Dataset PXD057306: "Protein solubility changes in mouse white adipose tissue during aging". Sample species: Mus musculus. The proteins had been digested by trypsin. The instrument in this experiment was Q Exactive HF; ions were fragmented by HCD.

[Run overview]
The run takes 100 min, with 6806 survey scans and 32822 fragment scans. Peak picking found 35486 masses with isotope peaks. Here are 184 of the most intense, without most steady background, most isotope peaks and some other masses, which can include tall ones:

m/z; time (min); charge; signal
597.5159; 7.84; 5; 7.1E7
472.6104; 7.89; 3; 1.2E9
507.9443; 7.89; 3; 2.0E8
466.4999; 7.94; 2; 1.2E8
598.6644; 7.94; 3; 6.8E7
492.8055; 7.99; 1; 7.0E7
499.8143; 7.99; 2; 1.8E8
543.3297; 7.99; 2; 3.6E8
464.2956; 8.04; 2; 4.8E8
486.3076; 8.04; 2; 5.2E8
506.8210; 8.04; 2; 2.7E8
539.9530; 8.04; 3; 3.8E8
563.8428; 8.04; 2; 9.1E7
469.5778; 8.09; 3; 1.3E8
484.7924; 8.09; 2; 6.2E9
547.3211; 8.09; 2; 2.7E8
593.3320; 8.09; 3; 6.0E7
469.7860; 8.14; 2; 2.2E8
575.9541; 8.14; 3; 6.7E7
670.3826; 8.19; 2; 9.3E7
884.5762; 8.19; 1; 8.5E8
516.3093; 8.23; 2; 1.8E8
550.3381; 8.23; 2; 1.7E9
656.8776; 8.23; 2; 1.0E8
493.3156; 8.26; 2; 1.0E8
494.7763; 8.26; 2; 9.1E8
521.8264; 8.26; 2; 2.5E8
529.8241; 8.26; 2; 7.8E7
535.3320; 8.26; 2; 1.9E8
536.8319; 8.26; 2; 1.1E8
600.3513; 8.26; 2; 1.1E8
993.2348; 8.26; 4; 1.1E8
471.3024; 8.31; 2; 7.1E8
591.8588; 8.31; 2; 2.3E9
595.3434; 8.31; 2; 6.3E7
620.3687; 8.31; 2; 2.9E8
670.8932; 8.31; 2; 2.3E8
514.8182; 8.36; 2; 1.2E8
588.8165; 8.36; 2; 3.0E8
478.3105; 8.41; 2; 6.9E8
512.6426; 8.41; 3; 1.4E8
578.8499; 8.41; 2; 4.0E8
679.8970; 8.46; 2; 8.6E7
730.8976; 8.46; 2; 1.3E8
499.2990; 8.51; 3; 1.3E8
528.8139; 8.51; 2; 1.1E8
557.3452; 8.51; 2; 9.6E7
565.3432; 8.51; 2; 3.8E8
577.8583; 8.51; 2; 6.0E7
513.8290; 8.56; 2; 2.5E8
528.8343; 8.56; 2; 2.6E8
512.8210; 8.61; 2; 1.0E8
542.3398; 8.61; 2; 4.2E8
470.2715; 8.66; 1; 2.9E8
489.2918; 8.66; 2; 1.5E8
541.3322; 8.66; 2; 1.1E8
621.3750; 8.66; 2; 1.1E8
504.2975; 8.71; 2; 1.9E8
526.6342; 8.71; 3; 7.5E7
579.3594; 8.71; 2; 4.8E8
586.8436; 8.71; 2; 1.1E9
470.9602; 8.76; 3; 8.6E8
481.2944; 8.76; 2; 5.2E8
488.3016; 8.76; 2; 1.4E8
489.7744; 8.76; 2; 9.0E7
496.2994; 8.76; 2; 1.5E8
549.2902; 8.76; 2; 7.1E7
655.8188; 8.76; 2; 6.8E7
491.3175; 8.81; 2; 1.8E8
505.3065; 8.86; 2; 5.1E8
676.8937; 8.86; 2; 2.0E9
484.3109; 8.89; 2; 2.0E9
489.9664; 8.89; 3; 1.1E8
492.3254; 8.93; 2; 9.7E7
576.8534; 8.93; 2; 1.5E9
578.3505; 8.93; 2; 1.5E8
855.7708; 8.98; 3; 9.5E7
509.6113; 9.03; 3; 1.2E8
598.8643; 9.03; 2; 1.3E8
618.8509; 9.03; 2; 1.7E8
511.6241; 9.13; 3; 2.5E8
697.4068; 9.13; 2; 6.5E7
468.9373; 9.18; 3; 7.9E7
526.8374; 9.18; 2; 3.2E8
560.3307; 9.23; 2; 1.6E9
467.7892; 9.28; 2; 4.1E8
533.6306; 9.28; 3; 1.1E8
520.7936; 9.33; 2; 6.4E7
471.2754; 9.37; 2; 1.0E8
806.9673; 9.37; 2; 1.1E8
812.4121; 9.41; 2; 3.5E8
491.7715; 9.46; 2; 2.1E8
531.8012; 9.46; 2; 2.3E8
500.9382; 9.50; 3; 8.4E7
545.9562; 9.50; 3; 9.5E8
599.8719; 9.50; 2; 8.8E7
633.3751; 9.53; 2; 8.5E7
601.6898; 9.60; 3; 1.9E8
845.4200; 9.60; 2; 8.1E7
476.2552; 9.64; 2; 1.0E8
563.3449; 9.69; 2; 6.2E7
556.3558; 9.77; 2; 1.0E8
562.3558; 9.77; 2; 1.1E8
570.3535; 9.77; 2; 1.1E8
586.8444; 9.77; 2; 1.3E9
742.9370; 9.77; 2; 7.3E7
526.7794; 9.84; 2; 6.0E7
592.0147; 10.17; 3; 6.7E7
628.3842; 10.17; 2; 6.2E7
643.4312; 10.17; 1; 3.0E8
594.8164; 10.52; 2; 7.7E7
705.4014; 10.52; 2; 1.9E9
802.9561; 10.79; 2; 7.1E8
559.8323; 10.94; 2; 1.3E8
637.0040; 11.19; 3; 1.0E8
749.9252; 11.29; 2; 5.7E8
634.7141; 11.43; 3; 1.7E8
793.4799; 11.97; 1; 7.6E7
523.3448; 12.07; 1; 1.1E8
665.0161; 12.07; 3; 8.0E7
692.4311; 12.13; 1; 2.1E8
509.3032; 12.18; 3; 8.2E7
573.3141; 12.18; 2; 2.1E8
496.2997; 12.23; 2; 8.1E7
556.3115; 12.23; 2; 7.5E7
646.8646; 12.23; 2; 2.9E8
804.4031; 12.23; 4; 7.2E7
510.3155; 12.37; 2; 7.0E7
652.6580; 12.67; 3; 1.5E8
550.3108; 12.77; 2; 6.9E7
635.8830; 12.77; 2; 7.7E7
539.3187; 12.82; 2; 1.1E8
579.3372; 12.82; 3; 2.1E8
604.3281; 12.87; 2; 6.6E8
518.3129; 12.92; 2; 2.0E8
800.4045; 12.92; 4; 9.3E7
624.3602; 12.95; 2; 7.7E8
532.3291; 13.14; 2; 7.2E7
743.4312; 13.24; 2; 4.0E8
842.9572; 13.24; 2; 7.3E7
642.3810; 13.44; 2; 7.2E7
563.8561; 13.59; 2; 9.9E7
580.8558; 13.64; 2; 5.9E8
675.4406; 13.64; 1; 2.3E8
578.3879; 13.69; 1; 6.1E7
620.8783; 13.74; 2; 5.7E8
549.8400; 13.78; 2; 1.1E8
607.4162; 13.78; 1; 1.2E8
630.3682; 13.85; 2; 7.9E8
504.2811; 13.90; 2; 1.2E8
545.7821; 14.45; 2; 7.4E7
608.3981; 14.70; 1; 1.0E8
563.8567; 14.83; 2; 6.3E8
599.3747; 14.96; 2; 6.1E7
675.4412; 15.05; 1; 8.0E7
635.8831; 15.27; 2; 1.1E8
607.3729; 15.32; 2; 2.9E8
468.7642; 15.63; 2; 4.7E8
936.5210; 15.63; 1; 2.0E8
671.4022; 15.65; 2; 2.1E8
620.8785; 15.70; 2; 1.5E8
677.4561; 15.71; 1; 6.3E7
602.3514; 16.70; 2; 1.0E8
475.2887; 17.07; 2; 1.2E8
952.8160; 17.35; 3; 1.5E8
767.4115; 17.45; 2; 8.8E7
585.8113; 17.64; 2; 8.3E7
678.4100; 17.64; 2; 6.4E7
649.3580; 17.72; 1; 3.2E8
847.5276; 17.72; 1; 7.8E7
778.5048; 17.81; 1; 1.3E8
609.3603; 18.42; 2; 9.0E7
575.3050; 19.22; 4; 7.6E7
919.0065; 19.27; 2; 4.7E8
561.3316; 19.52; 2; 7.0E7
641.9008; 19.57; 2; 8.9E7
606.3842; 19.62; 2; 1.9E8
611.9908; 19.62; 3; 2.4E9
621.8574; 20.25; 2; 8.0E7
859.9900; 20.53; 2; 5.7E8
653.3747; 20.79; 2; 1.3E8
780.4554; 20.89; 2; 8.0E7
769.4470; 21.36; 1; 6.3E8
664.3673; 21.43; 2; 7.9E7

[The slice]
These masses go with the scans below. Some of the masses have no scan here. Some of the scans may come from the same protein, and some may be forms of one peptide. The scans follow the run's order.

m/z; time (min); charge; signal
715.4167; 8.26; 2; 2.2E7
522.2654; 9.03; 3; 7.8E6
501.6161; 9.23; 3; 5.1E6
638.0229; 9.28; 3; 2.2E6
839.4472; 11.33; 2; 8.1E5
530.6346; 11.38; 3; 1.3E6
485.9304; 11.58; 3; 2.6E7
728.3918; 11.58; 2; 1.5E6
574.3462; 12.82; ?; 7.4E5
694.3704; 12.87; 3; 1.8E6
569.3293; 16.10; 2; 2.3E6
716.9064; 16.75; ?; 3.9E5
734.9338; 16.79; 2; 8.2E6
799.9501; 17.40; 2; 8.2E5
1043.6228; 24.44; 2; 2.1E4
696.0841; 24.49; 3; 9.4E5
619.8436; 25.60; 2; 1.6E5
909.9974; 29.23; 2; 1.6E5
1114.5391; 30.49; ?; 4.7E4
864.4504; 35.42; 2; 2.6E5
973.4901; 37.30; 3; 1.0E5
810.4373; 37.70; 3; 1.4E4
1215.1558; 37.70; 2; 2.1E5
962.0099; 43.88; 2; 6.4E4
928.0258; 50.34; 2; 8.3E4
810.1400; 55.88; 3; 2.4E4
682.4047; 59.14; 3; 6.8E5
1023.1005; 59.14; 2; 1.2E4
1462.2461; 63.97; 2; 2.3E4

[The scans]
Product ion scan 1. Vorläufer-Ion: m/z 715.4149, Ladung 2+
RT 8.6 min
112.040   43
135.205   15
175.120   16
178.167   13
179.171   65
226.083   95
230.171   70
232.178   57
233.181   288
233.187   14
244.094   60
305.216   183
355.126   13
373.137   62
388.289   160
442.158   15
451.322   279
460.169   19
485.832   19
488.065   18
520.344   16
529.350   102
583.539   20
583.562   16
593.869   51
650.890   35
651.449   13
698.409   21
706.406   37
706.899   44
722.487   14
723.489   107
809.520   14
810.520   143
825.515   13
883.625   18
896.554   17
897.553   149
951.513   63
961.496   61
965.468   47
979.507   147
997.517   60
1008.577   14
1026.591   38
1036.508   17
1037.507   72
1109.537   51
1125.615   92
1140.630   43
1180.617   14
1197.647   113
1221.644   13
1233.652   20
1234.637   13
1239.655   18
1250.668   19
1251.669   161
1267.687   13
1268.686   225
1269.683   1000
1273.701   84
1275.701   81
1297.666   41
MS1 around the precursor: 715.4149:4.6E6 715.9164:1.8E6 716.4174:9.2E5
Fragment annotation: 451.322 (y1 +K[TMTpro]), 883.625 (y2 +K[TMTpro]), 529.350 (y4^2+ +SS), 593.869 (y5^2+ +E), 650.890 (y6^2+ +N), 244.094 (b2 +[Acetyl]-SN), 373.137 (b3 +E), 460.169 (b4 +S), 979.507 (b6 +SK[TMTpro]), 520.344 (y4-H2O^2+), 226.083 (b2-H2O), 355.126 (b3-H2O), 442.158 (b4-H2O), 961.496 (b6-H2O), 951.513 (a6), 706.406 (parent-H2O^2+), 706.899 (parent-NH3^2+), 305.216 (intact tag)
Likeliest peptide: [Acetyl]-SNESSK[TMTpro]K[TMTpro] (high, 99%)
From: ADP/ATP translocase 4 (Slc25a31, Q3V132)

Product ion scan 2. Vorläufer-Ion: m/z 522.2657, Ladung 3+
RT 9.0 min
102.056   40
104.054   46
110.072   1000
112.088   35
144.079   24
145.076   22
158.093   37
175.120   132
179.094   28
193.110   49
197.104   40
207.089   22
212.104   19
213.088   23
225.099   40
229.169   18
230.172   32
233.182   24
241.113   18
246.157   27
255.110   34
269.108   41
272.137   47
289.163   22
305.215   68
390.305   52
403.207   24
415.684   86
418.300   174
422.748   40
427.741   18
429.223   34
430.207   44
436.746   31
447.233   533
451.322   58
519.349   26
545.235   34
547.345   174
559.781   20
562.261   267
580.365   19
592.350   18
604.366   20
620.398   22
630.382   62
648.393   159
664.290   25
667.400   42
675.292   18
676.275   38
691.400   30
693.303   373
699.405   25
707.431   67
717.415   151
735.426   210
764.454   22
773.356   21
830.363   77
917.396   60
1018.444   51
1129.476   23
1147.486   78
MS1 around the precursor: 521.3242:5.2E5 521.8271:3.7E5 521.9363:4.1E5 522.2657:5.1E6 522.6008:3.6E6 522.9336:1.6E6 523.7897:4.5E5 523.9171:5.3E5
Fragment annotation: 175.120 (y1 +R), 289.163 (y2 +N), 447.233 (y4 +GT), 562.261 (y5 +D), 693.303 (y6 +M), 830.363 (y7 +H), 415.684 (y7^2+), 917.396 (y8 +S), 1018.444 (y9 +T), 1147.486 (y10 +E), 418.300 (b1 +[TMTpro]-I), 547.345 (b2 +E), 648.393 (b3 +T), 735.426 (b4 +S), 436.746 (b5^2+ +H), 559.781 (b7^2+ +MD), 158.093 (y1-NH3), 272.137 (y2-NH3), 429.223 (y4-H2O), 430.207 (y4-NH3), 545.235 (y5-NH3), 675.292 (y6-H2O), 676.275 (y6-NH3), 1129.476 (y10-H2O), 630.382 (b3-H2O), 717.415 (b4-H2O), 427.741 (b5-H2O^2+), 390.305 (a1), 519.349 (a2), 620.398 (a3), 707.431 (a4), 197.104 (internal SH-CO), 207.089 (internal SH-H2O), 225.099 (internal SH), 241.113 (internal HM-CO), 269.108 (internal HM), 102.056 (imm E), 104.054 (imm M), 110.072 (imm H), 112.088 (imm R-NH3), 305.215 (intact tag)
Likeliest peptide: [TMTpro]-IETSHMDGTNR (high, 99%)
From: Nidogen-1 (Nid1, P10493)

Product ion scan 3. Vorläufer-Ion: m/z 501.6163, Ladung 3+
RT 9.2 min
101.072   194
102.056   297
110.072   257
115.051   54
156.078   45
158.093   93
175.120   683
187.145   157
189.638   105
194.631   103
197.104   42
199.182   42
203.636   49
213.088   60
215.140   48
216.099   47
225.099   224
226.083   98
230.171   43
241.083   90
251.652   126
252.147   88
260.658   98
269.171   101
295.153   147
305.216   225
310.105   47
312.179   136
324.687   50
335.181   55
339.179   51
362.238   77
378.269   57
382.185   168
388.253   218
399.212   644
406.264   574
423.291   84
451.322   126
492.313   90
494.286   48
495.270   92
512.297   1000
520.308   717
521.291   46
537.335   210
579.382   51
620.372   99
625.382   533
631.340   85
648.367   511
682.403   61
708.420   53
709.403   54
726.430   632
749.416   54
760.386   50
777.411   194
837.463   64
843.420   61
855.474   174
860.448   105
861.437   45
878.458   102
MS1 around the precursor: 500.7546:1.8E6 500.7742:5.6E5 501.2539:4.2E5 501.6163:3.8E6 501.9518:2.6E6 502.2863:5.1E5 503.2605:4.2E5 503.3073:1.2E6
Fragment annotation: 175.120 (y1 +R), 312.179 (y2 +H), 399.212 (y3 +S), 512.297 (y4 +I), 625.382 (y5 +I), 726.430 (y6 +T), 855.474 (y7 +E), 406.264 (b1 +[TMTpro]-T), 520.308 (b2 +N), 648.367 (b3 +Q), 777.411 (b4 +E), 878.458 (b5 +T), 158.093 (y1-NH3), 295.153 (y2-NH3), 382.185 (y3-NH3), 494.286 (y4-H2O), 495.270 (y4-NH3), 708.420 (y6-H2O), 709.403 (y6-NH3), 837.463 (y7-H2O), 631.340 (b3-NH3), 760.386 (b4-NH3), 860.448 (b5-H2O), 861.437 (b5-NH3), 378.269 (a1), 492.313 (a2), 620.372 (a3), 749.416 (a4), 187.145 (internal TI-CO), 197.104 (internal SH-CO), 215.140 (internal TI), 225.099 (internal SH), 101.072 (imm Q), 102.056 (imm E), 110.072 (imm H), 305.216 (intact tag)
Likeliest peptide: [TMTpro]-TNQETIISHR (high, 99%)
From: Low-density lipoprotein receptor-related protein 2 (Lrp2, A2ARV4)

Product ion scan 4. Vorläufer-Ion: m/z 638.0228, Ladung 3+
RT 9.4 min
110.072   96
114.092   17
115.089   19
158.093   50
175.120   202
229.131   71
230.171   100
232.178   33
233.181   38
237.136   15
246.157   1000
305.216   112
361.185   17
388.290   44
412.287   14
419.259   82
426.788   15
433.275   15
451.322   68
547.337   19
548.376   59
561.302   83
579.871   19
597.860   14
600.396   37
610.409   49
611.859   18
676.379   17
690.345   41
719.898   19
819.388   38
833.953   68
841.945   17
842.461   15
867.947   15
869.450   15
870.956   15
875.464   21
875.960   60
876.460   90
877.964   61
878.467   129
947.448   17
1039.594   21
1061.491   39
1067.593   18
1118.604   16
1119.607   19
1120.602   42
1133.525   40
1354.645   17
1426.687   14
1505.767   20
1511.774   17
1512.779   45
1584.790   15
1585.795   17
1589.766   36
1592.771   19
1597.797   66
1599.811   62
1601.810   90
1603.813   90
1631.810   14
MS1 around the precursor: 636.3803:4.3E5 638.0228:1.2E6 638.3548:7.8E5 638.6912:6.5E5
Fragment annotation: 175.120 (y1 +R), 246.157 (y2 +A), 361.185 (y3 +D), 561.302 (y5 +SI), 690.345 (y6 +E), 819.388 (y7 +E), 947.448 (y8 +Q), 1061.491 (y9 +N), 419.259 (b1 +[TMTpro]-N), 547.337 (b4^2+ +K[TMTpro]NQ), 611.859 (b5^2+ +E), 676.379 (b6^2+ +E), 719.898 (b7^2+ +S), 833.953 (b9^2+ +ID), 158.093 (y1-NH3), 229.131 (y2-NH3), 305.216 (intact tag)
Likeliest peptide: [TMTpro]-NK[TMTpro]NQEESIDAR (high, 99%)
From: Protein flightless-1 homolog (Flii, Q9JJ28)

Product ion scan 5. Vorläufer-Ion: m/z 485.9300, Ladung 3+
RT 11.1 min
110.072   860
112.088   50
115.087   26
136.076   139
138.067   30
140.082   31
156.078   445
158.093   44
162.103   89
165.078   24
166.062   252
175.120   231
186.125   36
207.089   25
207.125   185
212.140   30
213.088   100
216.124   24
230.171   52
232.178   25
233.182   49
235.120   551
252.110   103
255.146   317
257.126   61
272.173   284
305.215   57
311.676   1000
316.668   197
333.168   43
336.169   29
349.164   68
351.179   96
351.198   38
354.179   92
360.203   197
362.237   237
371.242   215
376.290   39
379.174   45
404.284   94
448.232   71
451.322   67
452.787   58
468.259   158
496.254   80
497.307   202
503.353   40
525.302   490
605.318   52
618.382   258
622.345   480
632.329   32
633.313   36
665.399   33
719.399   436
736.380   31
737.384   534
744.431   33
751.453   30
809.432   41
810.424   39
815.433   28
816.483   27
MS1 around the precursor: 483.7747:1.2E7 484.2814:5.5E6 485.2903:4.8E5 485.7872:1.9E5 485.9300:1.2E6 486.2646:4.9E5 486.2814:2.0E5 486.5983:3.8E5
Fragment annotation: 175.120 (y1 +R), 272.173 (y2 +P), 371.242 (y3 +V), 186.125 (y3^2+), 311.676 (y5^2+ +HN), 719.399 (y6 +P), 360.203 (y6^2+), 362.237 (b1 +[TMTpro]-G), 525.302 (b2 +Y), 737.384 (b4 +PD), 158.093 (y1-NH3), 255.146 (y2-NH3), 468.259 (y4-NH3), 605.318 (y5-NH3), 632.329 (b9-H2O^2+), 497.307 (a2), 207.125 (internal PH-CO), 213.088 (internal PD), 235.120 (internal PH), 252.110 (internal HN), 349.164 (internal PHN), 351.179 (internal HNV), 448.232 (internal PHNV), 110.072 (imm H), 112.088 (imm R-NH3), 136.076 (imm Y), 305.215 (intact tag)
Likeliest peptide: [TMTpro]-GYPDPHNVPR (high, 99%)
From: Nidogen-1 (Nid1, P10493)

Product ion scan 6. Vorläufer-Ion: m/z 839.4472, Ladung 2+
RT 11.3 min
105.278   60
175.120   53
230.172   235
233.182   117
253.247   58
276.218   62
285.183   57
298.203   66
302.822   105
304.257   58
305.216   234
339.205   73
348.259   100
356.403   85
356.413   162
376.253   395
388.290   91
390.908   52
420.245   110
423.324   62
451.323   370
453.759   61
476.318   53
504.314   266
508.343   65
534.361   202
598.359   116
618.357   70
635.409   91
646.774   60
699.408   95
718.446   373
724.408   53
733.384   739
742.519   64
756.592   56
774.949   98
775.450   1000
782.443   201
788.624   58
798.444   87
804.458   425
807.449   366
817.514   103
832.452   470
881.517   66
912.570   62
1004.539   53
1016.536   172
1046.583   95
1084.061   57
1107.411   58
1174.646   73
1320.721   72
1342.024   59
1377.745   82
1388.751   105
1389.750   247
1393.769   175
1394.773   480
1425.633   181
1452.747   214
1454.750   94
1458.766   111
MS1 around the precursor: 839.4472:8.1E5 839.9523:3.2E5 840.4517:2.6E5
Fragment annotation: 451.323 (y1 +K[TMTpro]), 598.359 (y2 +M[Oxidation]), 699.408 (y3 +T), 376.253 (b1 +[TMTpro]-A), 504.314 (b2 +Q), 618.357 (b3 +N), 733.384 (b4 +D), 832.452 (b5 +V), 534.361 (y2-CH4SO), 635.409 (y3-CH4SO), 782.443 (y4-CH4SO), 881.517 (y5-CH4SO), 1016.536 (b7-CH4SO), 348.259 (a1), 476.318 (a2), 804.458 (a5), 807.449 (parent-CH4SO^2+), 305.216 (intact tag)
Likeliest peptide: [TMTpro]-AQNDVM[Oxidation]TM[Oxidation]K[TMTpro] (high, 99%)
From: B-cell receptor-associated protein 29 (Bcap29, Q61334)

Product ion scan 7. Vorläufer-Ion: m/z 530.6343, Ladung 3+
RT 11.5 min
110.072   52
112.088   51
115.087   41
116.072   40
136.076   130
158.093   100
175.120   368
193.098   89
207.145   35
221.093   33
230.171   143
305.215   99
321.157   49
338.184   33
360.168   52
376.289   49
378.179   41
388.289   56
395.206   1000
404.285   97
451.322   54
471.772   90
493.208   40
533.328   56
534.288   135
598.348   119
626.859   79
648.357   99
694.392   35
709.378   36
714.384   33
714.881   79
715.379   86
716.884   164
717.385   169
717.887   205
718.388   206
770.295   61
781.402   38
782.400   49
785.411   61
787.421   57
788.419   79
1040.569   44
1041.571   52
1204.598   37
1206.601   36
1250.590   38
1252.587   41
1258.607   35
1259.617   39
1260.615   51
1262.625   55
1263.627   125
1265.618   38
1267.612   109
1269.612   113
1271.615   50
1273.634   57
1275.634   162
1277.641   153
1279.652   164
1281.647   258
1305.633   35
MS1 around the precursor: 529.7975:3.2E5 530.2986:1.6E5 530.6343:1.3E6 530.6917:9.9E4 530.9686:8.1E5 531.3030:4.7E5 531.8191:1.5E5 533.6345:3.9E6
Fragment annotation: 175.120 (y1 +R), 338.184 (y2 +Y), 395.206 (y3 +G), 471.772 (y5^2+ +K[TMTpro]D), 404.285 (b1 +[TMTpro]-V), 533.328 (b2 +E), 648.357 (b3 +D), 598.348 (b5^2+ +K[TMTpro]D), 626.859 (b6^2+ +G), 158.093 (y1-NH3), 321.157 (y2-NH3), 378.179 (y3-NH3), 493.208 (y4-NH3), 376.289 (a1), 112.088 (imm R-NH3), 136.076 (imm Y), 305.215 (intact tag)
Likeliest peptide: [TMTpro]-VEDK[TMTpro]DGYR (high, 99%)
From: Complement C4-B (C4b, P01029) (or a close relative)

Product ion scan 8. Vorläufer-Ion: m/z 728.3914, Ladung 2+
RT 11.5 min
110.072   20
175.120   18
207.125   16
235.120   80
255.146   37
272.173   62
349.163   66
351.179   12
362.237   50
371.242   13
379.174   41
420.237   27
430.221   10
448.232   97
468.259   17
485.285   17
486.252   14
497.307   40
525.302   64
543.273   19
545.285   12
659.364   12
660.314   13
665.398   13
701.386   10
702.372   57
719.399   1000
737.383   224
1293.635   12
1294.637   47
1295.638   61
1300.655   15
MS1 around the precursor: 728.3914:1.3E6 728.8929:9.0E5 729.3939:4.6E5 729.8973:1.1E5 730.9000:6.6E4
The same neutral mass as scan 5, in a different charge state and at about the same time. Recurring here: that scan's b1, b2, b4, y1, y2, y3 and y6.
Fragment annotation: 175.120 (y1 +R), 272.173 (y2 +P), 371.242 (y3 +V), 485.285 (y4 +N), 719.399 (y6 +PH), 362.237 (b1 +[TMTpro]-G), 525.302 (b2 +Y), 737.383 (b4 +PD), 486.252 (b6^2+ +PH), 543.273 (b7^2+ +N), 255.146 (y2-NH3), 468.259 (y4-NH3), 702.372 (y6-NH3), 497.307 (a2), 207.125 (internal PH-CO), 235.120 (internal PH), 349.163 (internal PHN), 351.179 (internal HNV), 448.232 (internal PHNV), 545.285 (internal PHNVP), 660.314 (internal PDPHNV), 110.072 (imm H)
Likeliest peptide: [TMTpro]-GYPDPHNVPR (high, 99%)
From: Nidogen-1 (Nid1, P10493)

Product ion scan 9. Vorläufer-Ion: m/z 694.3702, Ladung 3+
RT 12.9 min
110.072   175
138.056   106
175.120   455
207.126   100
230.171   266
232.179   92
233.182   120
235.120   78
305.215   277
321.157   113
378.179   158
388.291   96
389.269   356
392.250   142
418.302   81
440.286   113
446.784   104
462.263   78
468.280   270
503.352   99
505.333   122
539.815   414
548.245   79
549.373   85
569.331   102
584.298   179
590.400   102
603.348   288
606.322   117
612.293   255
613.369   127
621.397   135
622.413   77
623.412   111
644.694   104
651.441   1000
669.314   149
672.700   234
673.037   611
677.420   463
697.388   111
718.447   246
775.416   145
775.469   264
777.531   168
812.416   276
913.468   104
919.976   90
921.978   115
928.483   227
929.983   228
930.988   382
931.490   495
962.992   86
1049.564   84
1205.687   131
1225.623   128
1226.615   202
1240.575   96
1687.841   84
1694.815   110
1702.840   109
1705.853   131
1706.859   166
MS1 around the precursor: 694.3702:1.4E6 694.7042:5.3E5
Fragment annotation: 175.120 (y1 +R), 777.531 (y4 +AVK[TMTpro]), 389.269 (y4^2+), 446.784 (y5^2+ +D), 468.280 (b1 +[TMTpro]-Y), 569.331 (b2 +T), 697.388 (b3 +Q), 812.416 (b4 +D), 913.468 (b5 +T), 590.400 (y2-NH3), 1205.687 (y8-CH4SO), 1240.575 (b8-CH4SO), 440.286 (a1), 673.037 (parent-CH4SO^3+), 305.215 (intact tag)
Likeliest peptide: [TMTpro]-YTQDTM[Oxidation]EDAVK[TMTpro]R (high, 99%)
From: von Willebrand factor A domain-containing protein 5A (Vwa5a, Q99KC8)

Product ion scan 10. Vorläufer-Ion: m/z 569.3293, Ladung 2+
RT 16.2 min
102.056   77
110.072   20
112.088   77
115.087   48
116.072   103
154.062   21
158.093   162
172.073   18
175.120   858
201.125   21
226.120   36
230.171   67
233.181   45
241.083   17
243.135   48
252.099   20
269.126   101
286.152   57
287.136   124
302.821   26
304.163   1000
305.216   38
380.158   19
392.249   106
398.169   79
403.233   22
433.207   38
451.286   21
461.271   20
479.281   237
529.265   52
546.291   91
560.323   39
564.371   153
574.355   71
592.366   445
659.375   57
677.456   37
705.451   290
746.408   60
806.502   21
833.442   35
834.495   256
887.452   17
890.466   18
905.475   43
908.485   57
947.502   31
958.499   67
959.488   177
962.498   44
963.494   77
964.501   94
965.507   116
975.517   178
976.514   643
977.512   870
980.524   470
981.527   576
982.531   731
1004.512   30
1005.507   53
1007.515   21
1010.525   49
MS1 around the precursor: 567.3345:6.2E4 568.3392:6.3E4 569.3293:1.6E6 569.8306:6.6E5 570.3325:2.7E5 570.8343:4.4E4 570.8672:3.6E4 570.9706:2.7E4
Fragment annotation: 175.120 (y1 +R), 304.163 (y2 +E), 433.207 (y3 +E), 546.291 (y4 +L), 659.375 (y5 +I), 746.408 (y6 +S), 392.249 (b1 +[TMTpro]-S), 479.281 (b2 +S), 592.366 (b3 +I), 705.451 (b4 +L), 834.495 (b5 +E), 158.093 (y1-NH3), 286.152 (y2-H2O), 287.136 (y2-NH3), 529.265 (y4-NH3), 461.271 (b2-H2O), 574.355 (b3-H2O), 451.286 (a2), 564.371 (a3), 677.456 (a4), 806.502 (a5), 560.323 (parent-H2O^2+), 201.125 (internal SI), 243.135 (internal LE), 102.056 (imm E), 112.088 (imm R-NH3), 305.216 (intact tag)
Likeliest peptide: [TMTpro]-SSILEER (high, 99%)
From: ATP synthase F(1) complex subunit alpha, mitochondrial (Atp5f1a, Q03265)

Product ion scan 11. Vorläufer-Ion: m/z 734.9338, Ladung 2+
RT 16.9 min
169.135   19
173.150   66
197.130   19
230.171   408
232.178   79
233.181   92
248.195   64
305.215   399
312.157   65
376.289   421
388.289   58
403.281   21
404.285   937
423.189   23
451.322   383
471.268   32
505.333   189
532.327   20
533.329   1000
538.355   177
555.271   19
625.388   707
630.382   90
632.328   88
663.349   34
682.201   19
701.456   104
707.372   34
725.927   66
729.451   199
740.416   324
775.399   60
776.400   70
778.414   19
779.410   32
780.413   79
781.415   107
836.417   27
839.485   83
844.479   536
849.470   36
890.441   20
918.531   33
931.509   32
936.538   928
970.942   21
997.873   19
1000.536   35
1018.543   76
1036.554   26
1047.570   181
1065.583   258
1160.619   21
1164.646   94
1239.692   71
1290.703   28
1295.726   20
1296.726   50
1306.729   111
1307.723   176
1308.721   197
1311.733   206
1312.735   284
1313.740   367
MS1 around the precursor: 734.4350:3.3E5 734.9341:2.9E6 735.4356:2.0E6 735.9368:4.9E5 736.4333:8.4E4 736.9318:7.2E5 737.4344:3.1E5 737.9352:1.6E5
Fragment annotation: 451.322 (y1 +K[TMTpro]), 538.355 (y2 +S), 625.388 (y3 +S), 740.416 (y4 +D), 839.485 (y5 +V), 936.538 (y6 +P), 1065.583 (y7 +E), 404.285 (b1 +[TMTpro]-V), 533.329 (b2 +E), 630.382 (b3 +P), 729.451 (b4 +V), 844.479 (b5 +D), 931.509 (b6 +S), 1018.543 (b7 +S), 918.531 (y6-H2O), 1047.570 (y7-H2O), 1000.536 (b7-H2O), 376.289 (a1), 505.333 (a2), 701.456 (a4), 725.927 (parent-H2O^2+), 169.135 (internal PV-CO), 197.130 (internal PV), 312.157 (internal PVD), 305.215 (intact tag)
Likeliest peptide: [TMTpro]-VEPVDSSK[TMTpro] (high, 99%)
From: Complement C4-B (C4b, P01029) (or a close relative)

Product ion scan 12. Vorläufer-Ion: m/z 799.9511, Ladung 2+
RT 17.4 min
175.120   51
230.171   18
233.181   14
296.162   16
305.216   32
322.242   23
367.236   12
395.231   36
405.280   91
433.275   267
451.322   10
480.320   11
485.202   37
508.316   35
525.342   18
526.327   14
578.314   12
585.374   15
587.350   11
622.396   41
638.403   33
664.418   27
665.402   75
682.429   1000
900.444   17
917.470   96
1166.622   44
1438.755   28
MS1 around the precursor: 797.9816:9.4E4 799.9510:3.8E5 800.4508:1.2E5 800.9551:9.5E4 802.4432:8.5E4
Fragment annotation: 175.120 (y1 +R), 585.374 (y5), 682.429 (y6 +P), 1166.622 (y11), 433.275 (b1 +[TMTpro]-Q), 587.350 (b3 +PG), 917.470 (b6 +NTD), 664.418 (y6-H2O), 665.402 (y6-NH3), 900.444 (b6-NH3), 405.280 (a1), 296.162 (internal PPT), 395.231 (internal PPTV), 485.202 (internal PGNTD), 508.316 (internal PPTVI), 305.216 (intact tag)
Likeliest peptide: [TMTpro]-QPGNTDPPTVIR (fairly high, 90%)
From: Low-density lipoprotein receptor-related protein 2 (Lrp2, A2ARV4)

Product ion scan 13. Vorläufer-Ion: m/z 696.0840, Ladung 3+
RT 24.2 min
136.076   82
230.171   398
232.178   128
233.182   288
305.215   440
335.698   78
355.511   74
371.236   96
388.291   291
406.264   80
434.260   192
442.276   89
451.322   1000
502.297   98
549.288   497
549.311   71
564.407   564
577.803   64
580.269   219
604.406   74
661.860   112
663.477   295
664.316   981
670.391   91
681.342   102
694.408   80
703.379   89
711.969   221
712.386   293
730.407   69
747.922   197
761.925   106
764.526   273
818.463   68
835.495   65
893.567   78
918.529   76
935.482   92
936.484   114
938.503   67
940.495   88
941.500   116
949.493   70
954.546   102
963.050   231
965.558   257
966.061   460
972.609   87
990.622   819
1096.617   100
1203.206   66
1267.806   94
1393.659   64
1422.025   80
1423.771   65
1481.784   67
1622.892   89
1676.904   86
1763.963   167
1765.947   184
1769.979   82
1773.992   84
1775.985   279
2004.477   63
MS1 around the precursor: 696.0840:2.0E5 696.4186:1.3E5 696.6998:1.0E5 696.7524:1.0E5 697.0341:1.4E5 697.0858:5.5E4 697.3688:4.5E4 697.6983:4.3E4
Fragment annotation: 451.322 (y1 +K[TMTpro]), 564.407 (y2 +I), 663.477 (y3 +V), 764.526 (y4 +T), 893.567 (y5 +E), 990.622 (y6 +P), 711.969 (y7^2+ +K[TMTpro]), 434.260 (b1 +[TMTpro]-E), 549.288 (b2 +D), 664.316 (b3 +D), 1096.617 (b4 +K[TMTpro]), 661.860 (b6^2+ +PE), 1423.771 (b7 +T), 712.386 (b7^2+), 761.925 (b8^2+ +V), 818.463 (b9^2+ +I), 972.609 (y6-H2O), 703.379 (b7-H2O^2+), 406.264 (a1), 305.215 (intact tag)
Likeliest peptide: [TMTpro]-EDDK[TMTpro]PETVIK[TMTpro] (high, 99%)
From: GTP:AMP phosphotransferase AK3, mitochondrial (Ak3, Q9WTP7)

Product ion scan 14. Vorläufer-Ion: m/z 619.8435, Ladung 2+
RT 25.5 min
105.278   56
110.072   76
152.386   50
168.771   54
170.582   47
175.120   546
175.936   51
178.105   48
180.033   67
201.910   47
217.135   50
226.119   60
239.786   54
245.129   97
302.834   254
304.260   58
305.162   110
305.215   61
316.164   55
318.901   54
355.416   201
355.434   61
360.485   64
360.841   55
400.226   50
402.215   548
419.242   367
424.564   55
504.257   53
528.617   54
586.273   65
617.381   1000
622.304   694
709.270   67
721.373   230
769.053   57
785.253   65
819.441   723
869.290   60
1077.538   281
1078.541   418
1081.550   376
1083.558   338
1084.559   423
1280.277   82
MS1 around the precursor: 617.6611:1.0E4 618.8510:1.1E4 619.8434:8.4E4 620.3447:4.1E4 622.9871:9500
Fragment annotation: 175.120 (y1 +R), 419.242 (y3 +PF), 617.381 (y5 +VV), 819.441 (y7 +SD), 622.304 (b3 +[TMTpro]-DSD), 721.373 (b4 +V), 305.162 (y2-NH3), 402.215 (y3-NH3), 217.135 (internal PF-CO), 245.129 (internal PF), 305.215 (intact tag)
Likeliest peptide: [TMTpro]-DSDVVPFR (fairly high, 90%)
From: SH3 and multiple ankyrin repeat domains protein 3 (Shank3, Q4ACU6)

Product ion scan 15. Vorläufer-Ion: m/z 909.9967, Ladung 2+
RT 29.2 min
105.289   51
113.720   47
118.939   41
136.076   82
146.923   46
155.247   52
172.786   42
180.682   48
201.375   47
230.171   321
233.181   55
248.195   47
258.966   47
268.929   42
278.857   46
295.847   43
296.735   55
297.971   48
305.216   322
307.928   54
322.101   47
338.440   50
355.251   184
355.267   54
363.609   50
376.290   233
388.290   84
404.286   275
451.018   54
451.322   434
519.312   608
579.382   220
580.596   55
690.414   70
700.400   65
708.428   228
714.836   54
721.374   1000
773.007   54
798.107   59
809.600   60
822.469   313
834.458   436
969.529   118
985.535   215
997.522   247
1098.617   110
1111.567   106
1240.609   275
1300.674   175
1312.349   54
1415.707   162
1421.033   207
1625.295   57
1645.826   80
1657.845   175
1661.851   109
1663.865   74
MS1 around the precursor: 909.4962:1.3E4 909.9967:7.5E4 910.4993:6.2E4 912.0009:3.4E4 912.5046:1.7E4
Fragment annotation: 451.322 (y1 +K[TMTpro]), 579.382 (y2 +Q), 708.428 (y3 +E), 822.469 (y4 +N), 985.535 (y5 +Y), 1098.617 (y6 +L), 1300.674 (y8 +SD), 1415.707 (y9 +D), 404.286 (b1 +[TMTpro]-V), 519.312 (b2 +D), 721.374 (b4 +SD), 834.458 (b5 +L), 997.522 (b6 +Y), 1111.567 (b7 +N), 1240.609 (b8 +E), 690.414 (y3-H2O), 376.290 (a1), 969.529 (a6), 136.076 (imm Y), 305.216 (intact tag)
Likeliest peptide: [TMTpro]-VDSDLYNEQK[TMTpro] (high, 99%)
From: Interferon gamma inducible protein 47 (Ifi47, Q99M59)

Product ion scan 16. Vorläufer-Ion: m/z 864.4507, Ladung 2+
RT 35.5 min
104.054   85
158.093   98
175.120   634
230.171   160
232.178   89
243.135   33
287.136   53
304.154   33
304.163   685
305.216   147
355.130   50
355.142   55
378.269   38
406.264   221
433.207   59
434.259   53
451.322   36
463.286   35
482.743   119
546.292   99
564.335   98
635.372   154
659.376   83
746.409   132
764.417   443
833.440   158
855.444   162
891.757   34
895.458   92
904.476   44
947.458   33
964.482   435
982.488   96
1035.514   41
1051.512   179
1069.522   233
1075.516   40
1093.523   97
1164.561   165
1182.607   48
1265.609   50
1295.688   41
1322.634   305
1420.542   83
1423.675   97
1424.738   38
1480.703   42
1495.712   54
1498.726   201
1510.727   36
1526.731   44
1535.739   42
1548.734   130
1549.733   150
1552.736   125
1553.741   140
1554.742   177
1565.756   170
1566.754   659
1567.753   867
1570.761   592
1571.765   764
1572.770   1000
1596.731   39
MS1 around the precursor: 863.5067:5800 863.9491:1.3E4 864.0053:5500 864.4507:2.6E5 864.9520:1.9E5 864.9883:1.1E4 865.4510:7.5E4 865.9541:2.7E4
Compared with scan 10, this peptide measures about 590.24 Da heavier. The peaks in common include scan 10's y1, y2, y3, y4, y5 and y6. Shifted by that mass: that scan's b1 to 982.488 (b7 here), b2 to 1069.522 (b8 here), b3 to 1182.607 (b9 here), b4 to 1295.688 (b10 here), b5 to 1424.738 (b11 here).
Fragment annotation: 175.120 (y1 +R), 304.163 (y2 +E), 433.207 (y3 +E), 546.292 (y4 +L), 659.376 (y5 +I), 746.409 (y6 +S), 833.440 (y7 +S), 964.482 (y8 +M), 482.743 (y8^2+), 1093.523 (y9 +E), 1164.561 (y10 +A), 1265.609 (y11 +T), 1322.634 (y12 +G), 406.264 (b1 +[TMTpro]-T), 463.286 (b2 +G), 564.335 (b3 +T), 635.372 (b4 +A), 764.417 (b5 +E), 895.458 (b6 +M), 982.488 (b7 +S), 1069.522 (b8 +S), 1182.607 (b9 +I), 1295.688 (b10 +L), 1424.738 (b11 +E), 158.093 (y1-NH3), 287.136 (y2-NH3), 947.458 (y8-NH3), 1075.516 (y9-H2O), 1051.512 (b8-H2O), 378.269 (a1), 855.444 (parent-H2O^2+), 243.135 (internal LE), 104.054 (imm M), 305.216 (intact tag)
Likeliest peptide: [TMTpro]-TGTAEMSSILEER (high, 99%)
From: ATP synthase F(1) complex subunit alpha, mitochondrial (Atp5f1a, Q03265)

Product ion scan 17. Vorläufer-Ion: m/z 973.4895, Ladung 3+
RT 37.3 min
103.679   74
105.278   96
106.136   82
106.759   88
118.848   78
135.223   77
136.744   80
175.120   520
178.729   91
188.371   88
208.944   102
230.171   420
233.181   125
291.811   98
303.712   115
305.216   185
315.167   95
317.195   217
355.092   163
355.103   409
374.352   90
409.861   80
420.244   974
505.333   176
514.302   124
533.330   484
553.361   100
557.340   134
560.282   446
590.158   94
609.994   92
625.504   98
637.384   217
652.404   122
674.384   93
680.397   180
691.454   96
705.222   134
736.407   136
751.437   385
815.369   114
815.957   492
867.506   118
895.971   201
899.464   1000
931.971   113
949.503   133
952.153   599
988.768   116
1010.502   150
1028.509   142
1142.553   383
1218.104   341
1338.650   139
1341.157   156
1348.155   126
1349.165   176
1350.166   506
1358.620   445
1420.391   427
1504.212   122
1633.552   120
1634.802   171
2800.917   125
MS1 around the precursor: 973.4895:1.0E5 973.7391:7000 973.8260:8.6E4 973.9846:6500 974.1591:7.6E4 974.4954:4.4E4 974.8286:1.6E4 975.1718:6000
Fragment annotation: 175.120 (y1 +R), 317.195 (y3 +AA), 560.282 (y5 +NE), 899.464 (y8 +PIE), 1028.509 (y9 +E), 1142.553 (y10 +N), 1358.620 (y12 +SE), 895.971 (y13^2+ +K[TMTpro]), 420.244 (b1 +[TMTpro]-D), 533.330 (b2 +I), 680.397 (b3 +F), 751.437 (b4 +A), 1010.502 (b12^2+), 949.503 (b6-CH4SO), 505.333 (a2), 652.404 (a3), 952.153 (parent-CH4SO^3+), 305.216 (intact tag)
Likeliest peptide: [TMTpro]-DIFAM[Oxidation]DDK[TMTpro]SENEPIENEAAR (high, 99%)
From: Succinate--CoA ligase [GDP-forming] subunit beta, mitochondrial (Suclg2, Q9Z2I8)

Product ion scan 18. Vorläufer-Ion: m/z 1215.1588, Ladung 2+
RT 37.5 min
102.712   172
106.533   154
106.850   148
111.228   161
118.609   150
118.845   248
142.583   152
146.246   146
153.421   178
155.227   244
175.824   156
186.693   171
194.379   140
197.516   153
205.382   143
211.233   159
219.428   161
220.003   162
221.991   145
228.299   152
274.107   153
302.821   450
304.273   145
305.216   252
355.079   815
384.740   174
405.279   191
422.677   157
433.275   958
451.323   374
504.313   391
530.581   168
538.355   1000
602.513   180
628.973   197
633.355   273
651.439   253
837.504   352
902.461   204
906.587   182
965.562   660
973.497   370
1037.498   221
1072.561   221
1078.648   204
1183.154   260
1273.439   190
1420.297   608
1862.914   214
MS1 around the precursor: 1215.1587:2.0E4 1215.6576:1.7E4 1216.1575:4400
Fragment annotation: 451.323 (y1 +K[TMTpro]), 538.355 (y2 +S), 651.439 (y3 +L), 837.504 (y5 +GE), 965.562 (y6 +Q), 1078.648 (y7 +I), 433.275 (b1 +[TMTpro]-Q), 504.313 (b2 +A), 633.355 (b3 +E), 1037.498 (b7), 902.461 (b6-CH4SO), 973.497 (b7-CH4SO), 1072.561 (b8-CH4SO), 405.279 (a1), 1183.154 (parent-CH4SO^2+), 305.216 (intact tag)
Likeliest peptide: [TMTpro]-QAEM[Oxidation]EGAVQSIQGELSK[TMTpro] (high, 99%)
From: Caveolae-associated protein 1 (Cavin1, O54724)

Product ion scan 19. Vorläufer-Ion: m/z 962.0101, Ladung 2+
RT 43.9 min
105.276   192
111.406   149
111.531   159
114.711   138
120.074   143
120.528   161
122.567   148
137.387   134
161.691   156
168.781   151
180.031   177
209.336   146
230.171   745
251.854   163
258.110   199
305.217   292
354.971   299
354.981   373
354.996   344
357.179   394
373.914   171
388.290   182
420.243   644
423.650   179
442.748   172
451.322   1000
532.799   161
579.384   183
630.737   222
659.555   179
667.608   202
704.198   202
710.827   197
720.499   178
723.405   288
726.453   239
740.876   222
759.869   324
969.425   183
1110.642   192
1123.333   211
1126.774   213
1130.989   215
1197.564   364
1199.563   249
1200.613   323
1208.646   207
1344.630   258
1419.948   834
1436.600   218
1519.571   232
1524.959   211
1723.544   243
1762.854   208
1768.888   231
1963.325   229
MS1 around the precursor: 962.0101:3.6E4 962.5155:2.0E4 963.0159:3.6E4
Fragment annotation: 451.322 (y1 +K[TMTpro]), 579.384 (y2 +Q), 726.453 (y3 +F), 1200.613 (y7), 420.243 (b1 +[TMTpro]-D), 723.405 (b4 +VGF), 1197.564 (b8), 1344.630 (b9 +F), 305.217 (intact tag)
Likeliest peptide: [TMTpro]-DVGFSEEEFQK[TMTpro] (high, 99%)
From: RILP-like protein 1 (Rilpl1, Q9JJC6)

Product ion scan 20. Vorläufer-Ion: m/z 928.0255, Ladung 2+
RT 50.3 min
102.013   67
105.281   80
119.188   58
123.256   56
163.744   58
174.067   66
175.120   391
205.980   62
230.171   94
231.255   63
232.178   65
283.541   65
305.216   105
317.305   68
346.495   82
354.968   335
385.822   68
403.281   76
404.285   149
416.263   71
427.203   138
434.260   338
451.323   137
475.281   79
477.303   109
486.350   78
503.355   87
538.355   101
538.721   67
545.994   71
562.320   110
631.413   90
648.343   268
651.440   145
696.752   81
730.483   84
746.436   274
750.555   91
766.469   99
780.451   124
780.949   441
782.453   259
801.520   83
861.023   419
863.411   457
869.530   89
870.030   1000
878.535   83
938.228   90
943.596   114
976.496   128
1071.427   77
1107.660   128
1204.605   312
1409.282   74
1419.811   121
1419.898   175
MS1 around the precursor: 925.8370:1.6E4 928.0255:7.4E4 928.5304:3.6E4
Fragment annotation: 451.323 (y1 +K[TMTpro]), 538.355 (y2 +S), 651.440 (y3 +I), 766.469 (y4 +D), 1107.660 (y7 +DIL), 434.260 (b1 +[TMTpro]-E), 562.320 (b3 +AG), 863.411 (b6 +ADD), 976.496 (b7 +I), 1204.605 (b9 +LD), 477.303 (a2), 305.216 (intact tag)
Likeliest peptide: [TMTpro]-EAGADDILDISK[TMTpro] (high, 99%)
From: E3 ubiquitin-protein ligase LRSAM1 (Lrsam1, Q80ZI6)

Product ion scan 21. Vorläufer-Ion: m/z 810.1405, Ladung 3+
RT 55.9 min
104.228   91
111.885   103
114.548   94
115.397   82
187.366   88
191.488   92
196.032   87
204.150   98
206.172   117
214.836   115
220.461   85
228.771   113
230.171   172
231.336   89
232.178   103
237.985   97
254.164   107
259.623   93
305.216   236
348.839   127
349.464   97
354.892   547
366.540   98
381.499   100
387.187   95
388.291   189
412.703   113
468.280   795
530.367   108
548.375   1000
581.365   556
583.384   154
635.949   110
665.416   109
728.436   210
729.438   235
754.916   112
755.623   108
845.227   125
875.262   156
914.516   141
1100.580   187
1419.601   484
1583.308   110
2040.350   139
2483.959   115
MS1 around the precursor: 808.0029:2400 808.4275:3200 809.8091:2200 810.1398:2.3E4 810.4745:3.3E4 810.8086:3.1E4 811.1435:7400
Fragment annotation: 548.375 (y2 +PK[TMTpro]), 583.384 (y5^2+ +GQK[TMTpro]), 468.280 (b1 +[TMTpro]-Y), 581.365 (b2 +L), 728.436 (b3 +F), 914.516 (b4 +W), 1100.580 (b6 +AD), 530.367 (y2-H2O), 305.216 (intact tag)
Likeliest peptide: [TMTpro]-YLFWADYGQK[TMTpro]PK[TMTpro] (high, 99%)
From: Low-density lipoprotein receptor-related protein 2 (Lrp2, A2ARV4)

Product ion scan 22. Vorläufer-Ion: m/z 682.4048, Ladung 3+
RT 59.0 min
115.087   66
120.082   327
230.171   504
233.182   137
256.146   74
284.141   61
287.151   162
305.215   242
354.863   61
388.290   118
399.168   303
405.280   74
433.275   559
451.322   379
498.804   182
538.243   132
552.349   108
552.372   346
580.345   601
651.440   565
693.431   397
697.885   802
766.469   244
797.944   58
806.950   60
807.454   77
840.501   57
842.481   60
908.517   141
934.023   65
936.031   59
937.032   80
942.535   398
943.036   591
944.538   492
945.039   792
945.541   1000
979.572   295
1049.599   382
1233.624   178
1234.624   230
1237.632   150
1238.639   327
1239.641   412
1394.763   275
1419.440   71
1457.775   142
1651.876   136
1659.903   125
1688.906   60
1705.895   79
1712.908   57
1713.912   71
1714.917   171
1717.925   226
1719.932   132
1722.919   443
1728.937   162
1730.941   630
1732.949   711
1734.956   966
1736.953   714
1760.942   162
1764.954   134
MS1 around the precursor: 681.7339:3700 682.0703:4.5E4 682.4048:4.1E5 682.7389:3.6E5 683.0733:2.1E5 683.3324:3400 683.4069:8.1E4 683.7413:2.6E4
Fragment annotation: 451.322 (y1 +K[TMTpro]), 552.372 (y2 +T), 651.440 (y3 +V), 766.469 (y4 +D), 1049.599 (y6 +PW), 433.275 (b1 +[TMTpro]-Q), 580.345 (b2 +F), 693.431 (b3 +L), 840.501 (b4 +F), 498.804 (b5^2+ +R), 1394.763 (b8 +PWD), 697.885 (b8^2+), 797.944 (b10^2+ +VT), 979.572 (b5-NH3), 405.280 (a1), 552.349 (a2), 399.168 (internal PWD), 120.082 (imm F), 305.215 (intact tag)
Likeliest peptide: [TMTpro]-QFLFRPWDVTK[TMTpro] (high, 99%)
From: Ubiquitin-like modifier-activating enzyme 1 (Uba1, Q02053)

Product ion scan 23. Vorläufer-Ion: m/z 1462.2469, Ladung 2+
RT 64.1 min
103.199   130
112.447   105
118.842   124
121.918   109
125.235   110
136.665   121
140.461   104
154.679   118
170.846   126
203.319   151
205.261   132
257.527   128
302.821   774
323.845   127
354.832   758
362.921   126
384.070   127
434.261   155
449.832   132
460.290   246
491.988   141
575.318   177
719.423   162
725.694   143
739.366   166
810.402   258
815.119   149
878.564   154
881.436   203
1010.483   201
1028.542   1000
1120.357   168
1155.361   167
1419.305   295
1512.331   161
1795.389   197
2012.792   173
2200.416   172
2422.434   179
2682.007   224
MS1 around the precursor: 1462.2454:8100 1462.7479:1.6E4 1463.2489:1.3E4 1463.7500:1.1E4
Fragment annotation: 460.290 (y4), 575.318 (y5 +D), 1028.542 (y9), 434.261 (b1 +[TMTpro]-E), 739.366 (b4 +SSM), 810.402 (b5 +A), 881.436 (b6 +A), 1010.483 (b7 +E)
Likeliest peptide: [TMTpro]-ESSMAAEGPVVLYQEPQLDDATLR (fairly high, 90%)
From: Phosphatidylinositol-3,5-bisphosphate 3-phosphatase MTMR3 (Mtmr3, Q8K296)

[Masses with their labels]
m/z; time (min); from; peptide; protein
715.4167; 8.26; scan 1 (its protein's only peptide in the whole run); [Acetyl]-SNESSK[TMTpro]K[TMTpro]; Slc25a31 (rests on one peptide)
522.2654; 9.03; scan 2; [TMTpro]-IETSHMDGTNR; Nid1
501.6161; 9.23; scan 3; [TMTpro]-TNQETIISHR; Lrp2
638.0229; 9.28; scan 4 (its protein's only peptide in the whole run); [TMTpro]-NK[TMTpro]NQEESIDAR; Flii (rests on one peptide)
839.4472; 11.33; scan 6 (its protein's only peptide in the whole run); [TMTpro]-AQNDVM[Oxidation]TM[Oxidation]K[TMTpro]; Bcap29 (rests on one peptide)
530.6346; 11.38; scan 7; [TMTpro]-VEDK[TMTpro]DGYR; C4b (or a close relative)
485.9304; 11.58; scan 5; [TMTpro]-GYPDPHNVPR; Nid1
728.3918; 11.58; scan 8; [TMTpro]-GYPDPHNVPR; Nid1
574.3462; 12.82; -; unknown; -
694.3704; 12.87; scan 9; [TMTpro]-YTQDTM[Oxidation]EDAVK[TMTpro]R; Vwa5a
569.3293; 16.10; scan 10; [TMTpro]-SSILEER; Atp5f1a
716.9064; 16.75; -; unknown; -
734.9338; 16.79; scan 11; [TMTpro]-VEPVDSSK[TMTpro]; C4b (or a close relative)
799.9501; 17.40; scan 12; [TMTpro]-QPGNTDPPTVIR; Lrp2
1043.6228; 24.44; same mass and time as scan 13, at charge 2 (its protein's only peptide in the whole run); [TMTpro]-EDDK[TMTpro]PETVIK[TMTpro]; Ak3 (rests on one peptide)
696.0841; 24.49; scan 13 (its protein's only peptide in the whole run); [TMTpro]-EDDK[TMTpro]PETVIK[TMTpro]; Ak3 (rests on one peptide)
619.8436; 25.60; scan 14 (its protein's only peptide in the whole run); [TMTpro]-DSDVVPFR; Shank3 (rests on one peptide)
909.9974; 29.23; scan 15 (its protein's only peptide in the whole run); [TMTpro]-VDSDLYNEQK[TMTpro]; Ifi47 (rests on one peptide)
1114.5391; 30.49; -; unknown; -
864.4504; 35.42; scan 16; [TMTpro]-TGTAEMSSILEER; Atp5f1a
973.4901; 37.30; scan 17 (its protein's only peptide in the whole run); [TMTpro]-DIFAM[Oxidation]DDK[TMTpro]SENEPIENEAAR; Suclg2 (rests on one peptide)
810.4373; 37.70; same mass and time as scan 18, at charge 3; [TMTpro]-QAEM[Oxidation]EGAVQSIQGELSK[TMTpro]; Cavin1
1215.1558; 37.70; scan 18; [TMTpro]-QAEM[Oxidation]EGAVQSIQGELSK[TMTpro]; Cavin1
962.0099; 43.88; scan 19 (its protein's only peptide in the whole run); [TMTpro]-DVGFSEEEFQK[TMTpro]; Rilpl1 (rests on one peptide)
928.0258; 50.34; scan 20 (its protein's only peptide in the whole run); [TMTpro]-EAGADDILDISK[TMTpro]; Lrsam1 (rests on one peptide)
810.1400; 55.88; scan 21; [TMTpro]-YLFWADYGQK[TMTpro]PK[TMTpro]; Lrp2
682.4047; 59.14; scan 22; [TMTpro]-QFLFRPWDVTK[TMTpro]; Uba1
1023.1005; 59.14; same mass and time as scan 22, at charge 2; [TMTpro]-QFLFRPWDVTK[TMTpro]; Uba1
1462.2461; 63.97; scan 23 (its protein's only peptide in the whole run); [TMTpro]-ESSMAAEGPVVLYQEPQLDDATLR; Mtmr3 (rests on one peptide)

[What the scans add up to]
- Scans 2, 5 and 8: 2 peptides of Nidogen-1 (Nid1, P10493). These scans cover residues 319-328 and 1088-1098 of its 1245 residues.
- Scans 3, 12 and 21: 3 peptides of Low-density lipoprotein receptor-related protein 2 (Lrp2, A2ARV4). These scans cover residues 2204-2215, 2307-2318 and 3261-3270 of its 4660 residues.
- Scans 7 and 11: 2 peptides of Complement C4-B (C4b, P01029). These scans cover residues 784-791 and 1600-1607 of its 1738 residues. Each could also come from a close relative.
- Scans 10 and 16: 2 peptides of ATP synthase F(1) complex subunit alpha, mitochondrial (Atp5f1a, Q03265). These scans cover residues 46-58 of its 553 residues.